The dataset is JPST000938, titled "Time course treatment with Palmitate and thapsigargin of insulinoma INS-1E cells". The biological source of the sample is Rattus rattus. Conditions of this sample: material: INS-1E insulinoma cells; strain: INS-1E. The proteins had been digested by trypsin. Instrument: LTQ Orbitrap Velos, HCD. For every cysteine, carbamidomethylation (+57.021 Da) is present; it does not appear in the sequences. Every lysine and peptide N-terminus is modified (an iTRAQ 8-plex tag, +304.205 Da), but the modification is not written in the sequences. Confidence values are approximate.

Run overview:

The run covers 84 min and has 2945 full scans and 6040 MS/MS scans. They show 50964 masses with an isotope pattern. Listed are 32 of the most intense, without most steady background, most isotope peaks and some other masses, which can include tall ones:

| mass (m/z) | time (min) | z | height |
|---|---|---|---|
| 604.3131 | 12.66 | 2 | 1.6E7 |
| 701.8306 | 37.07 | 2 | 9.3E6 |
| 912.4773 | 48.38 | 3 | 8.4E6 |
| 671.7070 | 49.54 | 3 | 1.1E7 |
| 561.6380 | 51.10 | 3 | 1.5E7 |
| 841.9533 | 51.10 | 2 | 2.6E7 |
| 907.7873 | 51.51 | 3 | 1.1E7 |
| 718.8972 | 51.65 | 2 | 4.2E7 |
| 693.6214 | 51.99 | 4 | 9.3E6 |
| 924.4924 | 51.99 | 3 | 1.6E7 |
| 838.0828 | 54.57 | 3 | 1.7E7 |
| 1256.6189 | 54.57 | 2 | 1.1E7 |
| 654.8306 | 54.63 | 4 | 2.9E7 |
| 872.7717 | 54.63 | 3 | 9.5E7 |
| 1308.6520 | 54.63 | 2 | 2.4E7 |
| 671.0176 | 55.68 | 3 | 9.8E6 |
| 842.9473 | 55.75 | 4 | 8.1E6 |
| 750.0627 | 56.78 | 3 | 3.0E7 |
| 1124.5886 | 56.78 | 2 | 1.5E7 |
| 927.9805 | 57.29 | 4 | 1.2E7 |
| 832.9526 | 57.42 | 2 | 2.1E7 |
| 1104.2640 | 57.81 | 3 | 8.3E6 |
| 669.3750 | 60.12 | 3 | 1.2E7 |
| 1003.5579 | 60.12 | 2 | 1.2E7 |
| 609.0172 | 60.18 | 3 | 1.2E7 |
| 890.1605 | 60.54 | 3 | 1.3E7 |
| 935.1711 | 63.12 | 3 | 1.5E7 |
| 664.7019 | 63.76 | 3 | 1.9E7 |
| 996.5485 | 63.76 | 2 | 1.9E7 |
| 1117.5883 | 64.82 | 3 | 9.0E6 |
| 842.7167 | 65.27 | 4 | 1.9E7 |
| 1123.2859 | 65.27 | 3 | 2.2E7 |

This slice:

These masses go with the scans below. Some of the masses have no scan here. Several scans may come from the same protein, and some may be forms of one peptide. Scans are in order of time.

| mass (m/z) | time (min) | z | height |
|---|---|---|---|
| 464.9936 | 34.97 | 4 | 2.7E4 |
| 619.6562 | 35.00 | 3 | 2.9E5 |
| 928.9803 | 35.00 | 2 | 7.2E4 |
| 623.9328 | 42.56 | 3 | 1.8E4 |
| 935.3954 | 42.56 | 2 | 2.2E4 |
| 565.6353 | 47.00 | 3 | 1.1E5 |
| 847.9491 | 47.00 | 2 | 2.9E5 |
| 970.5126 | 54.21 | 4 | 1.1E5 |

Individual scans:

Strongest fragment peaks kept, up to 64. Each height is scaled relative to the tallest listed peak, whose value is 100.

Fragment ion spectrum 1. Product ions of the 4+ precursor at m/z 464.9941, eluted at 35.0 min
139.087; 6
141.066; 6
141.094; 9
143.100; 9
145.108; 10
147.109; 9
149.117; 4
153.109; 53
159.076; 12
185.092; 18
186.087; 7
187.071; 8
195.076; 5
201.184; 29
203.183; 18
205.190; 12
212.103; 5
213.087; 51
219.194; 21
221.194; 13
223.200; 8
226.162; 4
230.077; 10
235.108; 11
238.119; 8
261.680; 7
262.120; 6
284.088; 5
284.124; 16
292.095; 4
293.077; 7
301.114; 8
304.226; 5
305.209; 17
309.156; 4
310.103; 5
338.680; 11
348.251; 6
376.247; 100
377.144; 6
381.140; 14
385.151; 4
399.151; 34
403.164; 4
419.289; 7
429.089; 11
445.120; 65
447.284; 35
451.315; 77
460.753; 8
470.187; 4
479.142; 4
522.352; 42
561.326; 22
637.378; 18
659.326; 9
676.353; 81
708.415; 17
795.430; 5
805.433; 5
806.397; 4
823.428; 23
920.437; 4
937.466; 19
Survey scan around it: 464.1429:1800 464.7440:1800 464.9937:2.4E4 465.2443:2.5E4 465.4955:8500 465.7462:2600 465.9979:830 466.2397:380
Suggested sequence: AANDFNPDADAK
Assignment confidence: 99%
Source protein: Annexin A6 (Anxa6, P48037, Rattus norvegicus)
Fragment ions: y(1) +K = 451.315 | y(1) 2+ = 226.162 | y(2) +A = 522.352 | y(2) 2+ = 261.680 | y(3) +D = 637.378 | y(4) +A = 708.415 | y(6) 2+ +PD = 460.753 | b(1) +A = 376.247 | b(2) +A = 447.284 | b(3) +N = 561.326 | b(4) +D = 676.353 | b(5) +F = 823.428 | b(6) +N = 937.466 | b(4)-NH3 = 659.326 | b(5)-NH3 = 806.397 | b(6)-NH3 = 920.437 | a(1) = 348.251 | a(2) = 419.289 | a(5) = 795.430 | int DA-CO = 159.076 | int PD-CO = 185.092 | int AN = 186.087 | int DA = 187.071 | int NP = 212.103 | int PD = 213.087 | int ND = 230.077 | int FN = 262.120 | int PDA = 284.124 | int AND = 301.114 | int NDF = 377.144 | int PDAD = 399.151 | int PDADA = 470.187 | cleaved tag = 305.209

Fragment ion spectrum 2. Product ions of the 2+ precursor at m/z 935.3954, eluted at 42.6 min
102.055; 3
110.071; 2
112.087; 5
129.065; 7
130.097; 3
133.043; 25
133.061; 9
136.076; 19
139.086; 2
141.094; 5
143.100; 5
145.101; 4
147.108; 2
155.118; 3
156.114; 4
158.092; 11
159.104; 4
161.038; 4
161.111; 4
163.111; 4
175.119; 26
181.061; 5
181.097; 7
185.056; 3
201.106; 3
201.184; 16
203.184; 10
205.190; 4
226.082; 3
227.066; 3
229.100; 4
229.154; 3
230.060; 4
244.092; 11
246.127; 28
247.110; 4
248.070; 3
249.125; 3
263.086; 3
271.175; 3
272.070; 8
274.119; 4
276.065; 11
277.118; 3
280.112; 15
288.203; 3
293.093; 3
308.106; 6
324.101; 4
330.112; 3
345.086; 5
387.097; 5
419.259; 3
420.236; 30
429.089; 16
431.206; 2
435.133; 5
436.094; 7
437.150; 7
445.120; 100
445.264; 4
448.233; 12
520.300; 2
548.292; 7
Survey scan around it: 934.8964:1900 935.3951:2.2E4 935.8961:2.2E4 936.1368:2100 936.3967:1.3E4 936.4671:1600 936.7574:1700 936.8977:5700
Suggested sequence: DQYCFECDCIR
Assignment confidence: 99%
Source protein: Histone-lysine N-methyltransferase SMYD3 (Smyd3, Q4V8B9, Rattus norvegicus)
Fragment ions: y(1) +R = 175.119 | y(2) +I = 288.203 | y(3) +C = 448.233 | b(1) +D = 420.236 | b(2) +Q = 548.292 | y(1)-NH3 = 158.092 | y(2)-NH3 = 271.175 | y(3)-NH3 = 431.206 | a(2) = 520.300 | int CDC = 436.094 | int CFE = 437.150 | imm. E = 102.055 | imm. R-NH3 = 112.087 | imm. C(cam) = 133.043 | imm. Y = 136.076

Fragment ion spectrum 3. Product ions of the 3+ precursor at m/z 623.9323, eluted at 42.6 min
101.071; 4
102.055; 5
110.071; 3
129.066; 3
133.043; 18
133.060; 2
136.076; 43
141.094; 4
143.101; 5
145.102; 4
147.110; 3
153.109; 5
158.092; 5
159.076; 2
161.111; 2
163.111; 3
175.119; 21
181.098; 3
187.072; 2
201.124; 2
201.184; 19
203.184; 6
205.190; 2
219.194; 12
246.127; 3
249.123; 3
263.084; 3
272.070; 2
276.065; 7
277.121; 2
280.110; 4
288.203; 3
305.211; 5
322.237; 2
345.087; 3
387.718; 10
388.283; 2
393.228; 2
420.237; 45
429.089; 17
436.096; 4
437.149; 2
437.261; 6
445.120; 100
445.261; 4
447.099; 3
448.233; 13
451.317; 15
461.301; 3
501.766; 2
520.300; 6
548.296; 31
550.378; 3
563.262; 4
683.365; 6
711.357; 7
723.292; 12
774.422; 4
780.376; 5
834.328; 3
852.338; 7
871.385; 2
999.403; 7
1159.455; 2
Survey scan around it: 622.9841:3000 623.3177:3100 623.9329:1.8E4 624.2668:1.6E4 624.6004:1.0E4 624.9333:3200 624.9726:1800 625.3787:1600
Same neutral mass as scan 2, at another charge and at about the same time. The peaks in common include scan 2's b(1), b(2), y(1), y(2) and y(3).
Suggested sequence: DQYCFECDCIR
Assignment confidence: 99%
Source protein: Histone-lysine N-methyltransferase SMYD3 (Smyd3, Q4V8B9, Rattus norvegicus)
Fragment ions: y(1) +R = 175.119 | y(2) +I = 288.203 | y(3) +C = 448.233 | y(4) +D = 563.262 | y(5) +C = 723.292 | y(6) +E = 852.338 | y(7) +F = 999.403 | y(8) +C = 1159.455 | b(1) +D = 420.237 | b(2) +Q = 548.296 | b(3) +Y = 711.357 | b(4) +C = 871.385 | y(1)-NH3 = 158.092 | y(6)-H2O = 834.328 | a(2) = 520.300 | a(3) = 683.365 | int CDC = 436.096 | int CFE = 437.149 | imm. Q = 101.071 | imm. E = 102.055 | imm. C(cam) = 133.043 | imm. Y = 136.076 | cleaved tag = 305.211

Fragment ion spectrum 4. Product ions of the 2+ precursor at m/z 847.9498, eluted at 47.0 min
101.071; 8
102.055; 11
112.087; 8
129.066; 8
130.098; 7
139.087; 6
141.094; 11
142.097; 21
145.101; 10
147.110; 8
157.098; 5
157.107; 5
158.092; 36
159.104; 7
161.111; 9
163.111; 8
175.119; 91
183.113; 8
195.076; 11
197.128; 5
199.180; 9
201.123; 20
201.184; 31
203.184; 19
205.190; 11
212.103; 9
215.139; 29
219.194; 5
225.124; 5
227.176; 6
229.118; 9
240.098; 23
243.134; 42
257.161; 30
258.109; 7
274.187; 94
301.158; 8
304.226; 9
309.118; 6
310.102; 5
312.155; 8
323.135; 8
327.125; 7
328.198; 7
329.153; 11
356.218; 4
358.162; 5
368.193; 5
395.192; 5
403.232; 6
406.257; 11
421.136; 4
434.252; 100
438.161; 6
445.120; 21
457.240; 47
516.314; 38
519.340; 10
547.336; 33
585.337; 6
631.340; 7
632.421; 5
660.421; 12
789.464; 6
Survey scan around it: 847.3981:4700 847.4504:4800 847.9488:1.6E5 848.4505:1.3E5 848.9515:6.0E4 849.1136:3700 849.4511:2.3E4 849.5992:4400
Suggested sequence: ELLEQM(ox)DLEVR
Assignment confidence: 99%
Source protein: Vesicle transport through interaction with t-SNAREs homolog 1A (Vti1a, Q9JI51, Rattus norvegicus)
Fragment ions: y(1) +R = 175.119 | y(2) +V = 274.187 | y(3) +E = 403.232 | y(4) +L = 516.314 | y(5) +D = 631.340 | b(1) +E = 434.252 | b(2) +L = 547.336 | b(3) +L = 660.421 | b(4) +E = 789.464 | y(1)-H2O = 157.107 | y(1)-NH3 = 158.092 | y(2)-NH3 = 257.161 | a(1) = 406.257 | a(2) = 519.340 | a(3) = 632.421 | int LL-CO = 199.180 | int DL-CO = 201.123 | int LE-CO = 215.139 | int LE-H2O = 225.124 | int LL = 227.176 | int DL = 229.118 | int EQ-H2O = 240.098 | int LE = 243.134 | int EQ = 258.109 | int LLE = 356.218 | int DLE = 358.162 | imm. Q = 101.071 | imm. E = 102.055 | imm. R-NH3 = 112.087

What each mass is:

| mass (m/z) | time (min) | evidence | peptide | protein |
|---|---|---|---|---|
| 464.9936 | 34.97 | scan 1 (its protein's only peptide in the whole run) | AANDFNPDADAK | Anxa6 (rests on one peptide) |
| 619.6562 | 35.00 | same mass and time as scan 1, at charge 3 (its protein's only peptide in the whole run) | AANDFNPDADAK | Anxa6 (rests on one peptide) |
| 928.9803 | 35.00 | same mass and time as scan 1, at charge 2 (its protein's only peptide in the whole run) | AANDFNPDADAK | Anxa6 (rests on one peptide) |
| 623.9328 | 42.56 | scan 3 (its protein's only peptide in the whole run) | DQYCFECDCIR | Smyd3 (rests on one peptide) |
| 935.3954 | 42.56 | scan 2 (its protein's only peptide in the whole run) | DQYCFECDCIR | Smyd3 (rests on one peptide) |
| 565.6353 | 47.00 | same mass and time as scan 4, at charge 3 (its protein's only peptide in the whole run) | ELLEQM(ox)DLEVR | Vti1a (rests on one peptide) |
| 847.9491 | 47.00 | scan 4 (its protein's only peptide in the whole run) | ELLEQM(ox)DLEVR | Vti1a (rests on one peptide) |
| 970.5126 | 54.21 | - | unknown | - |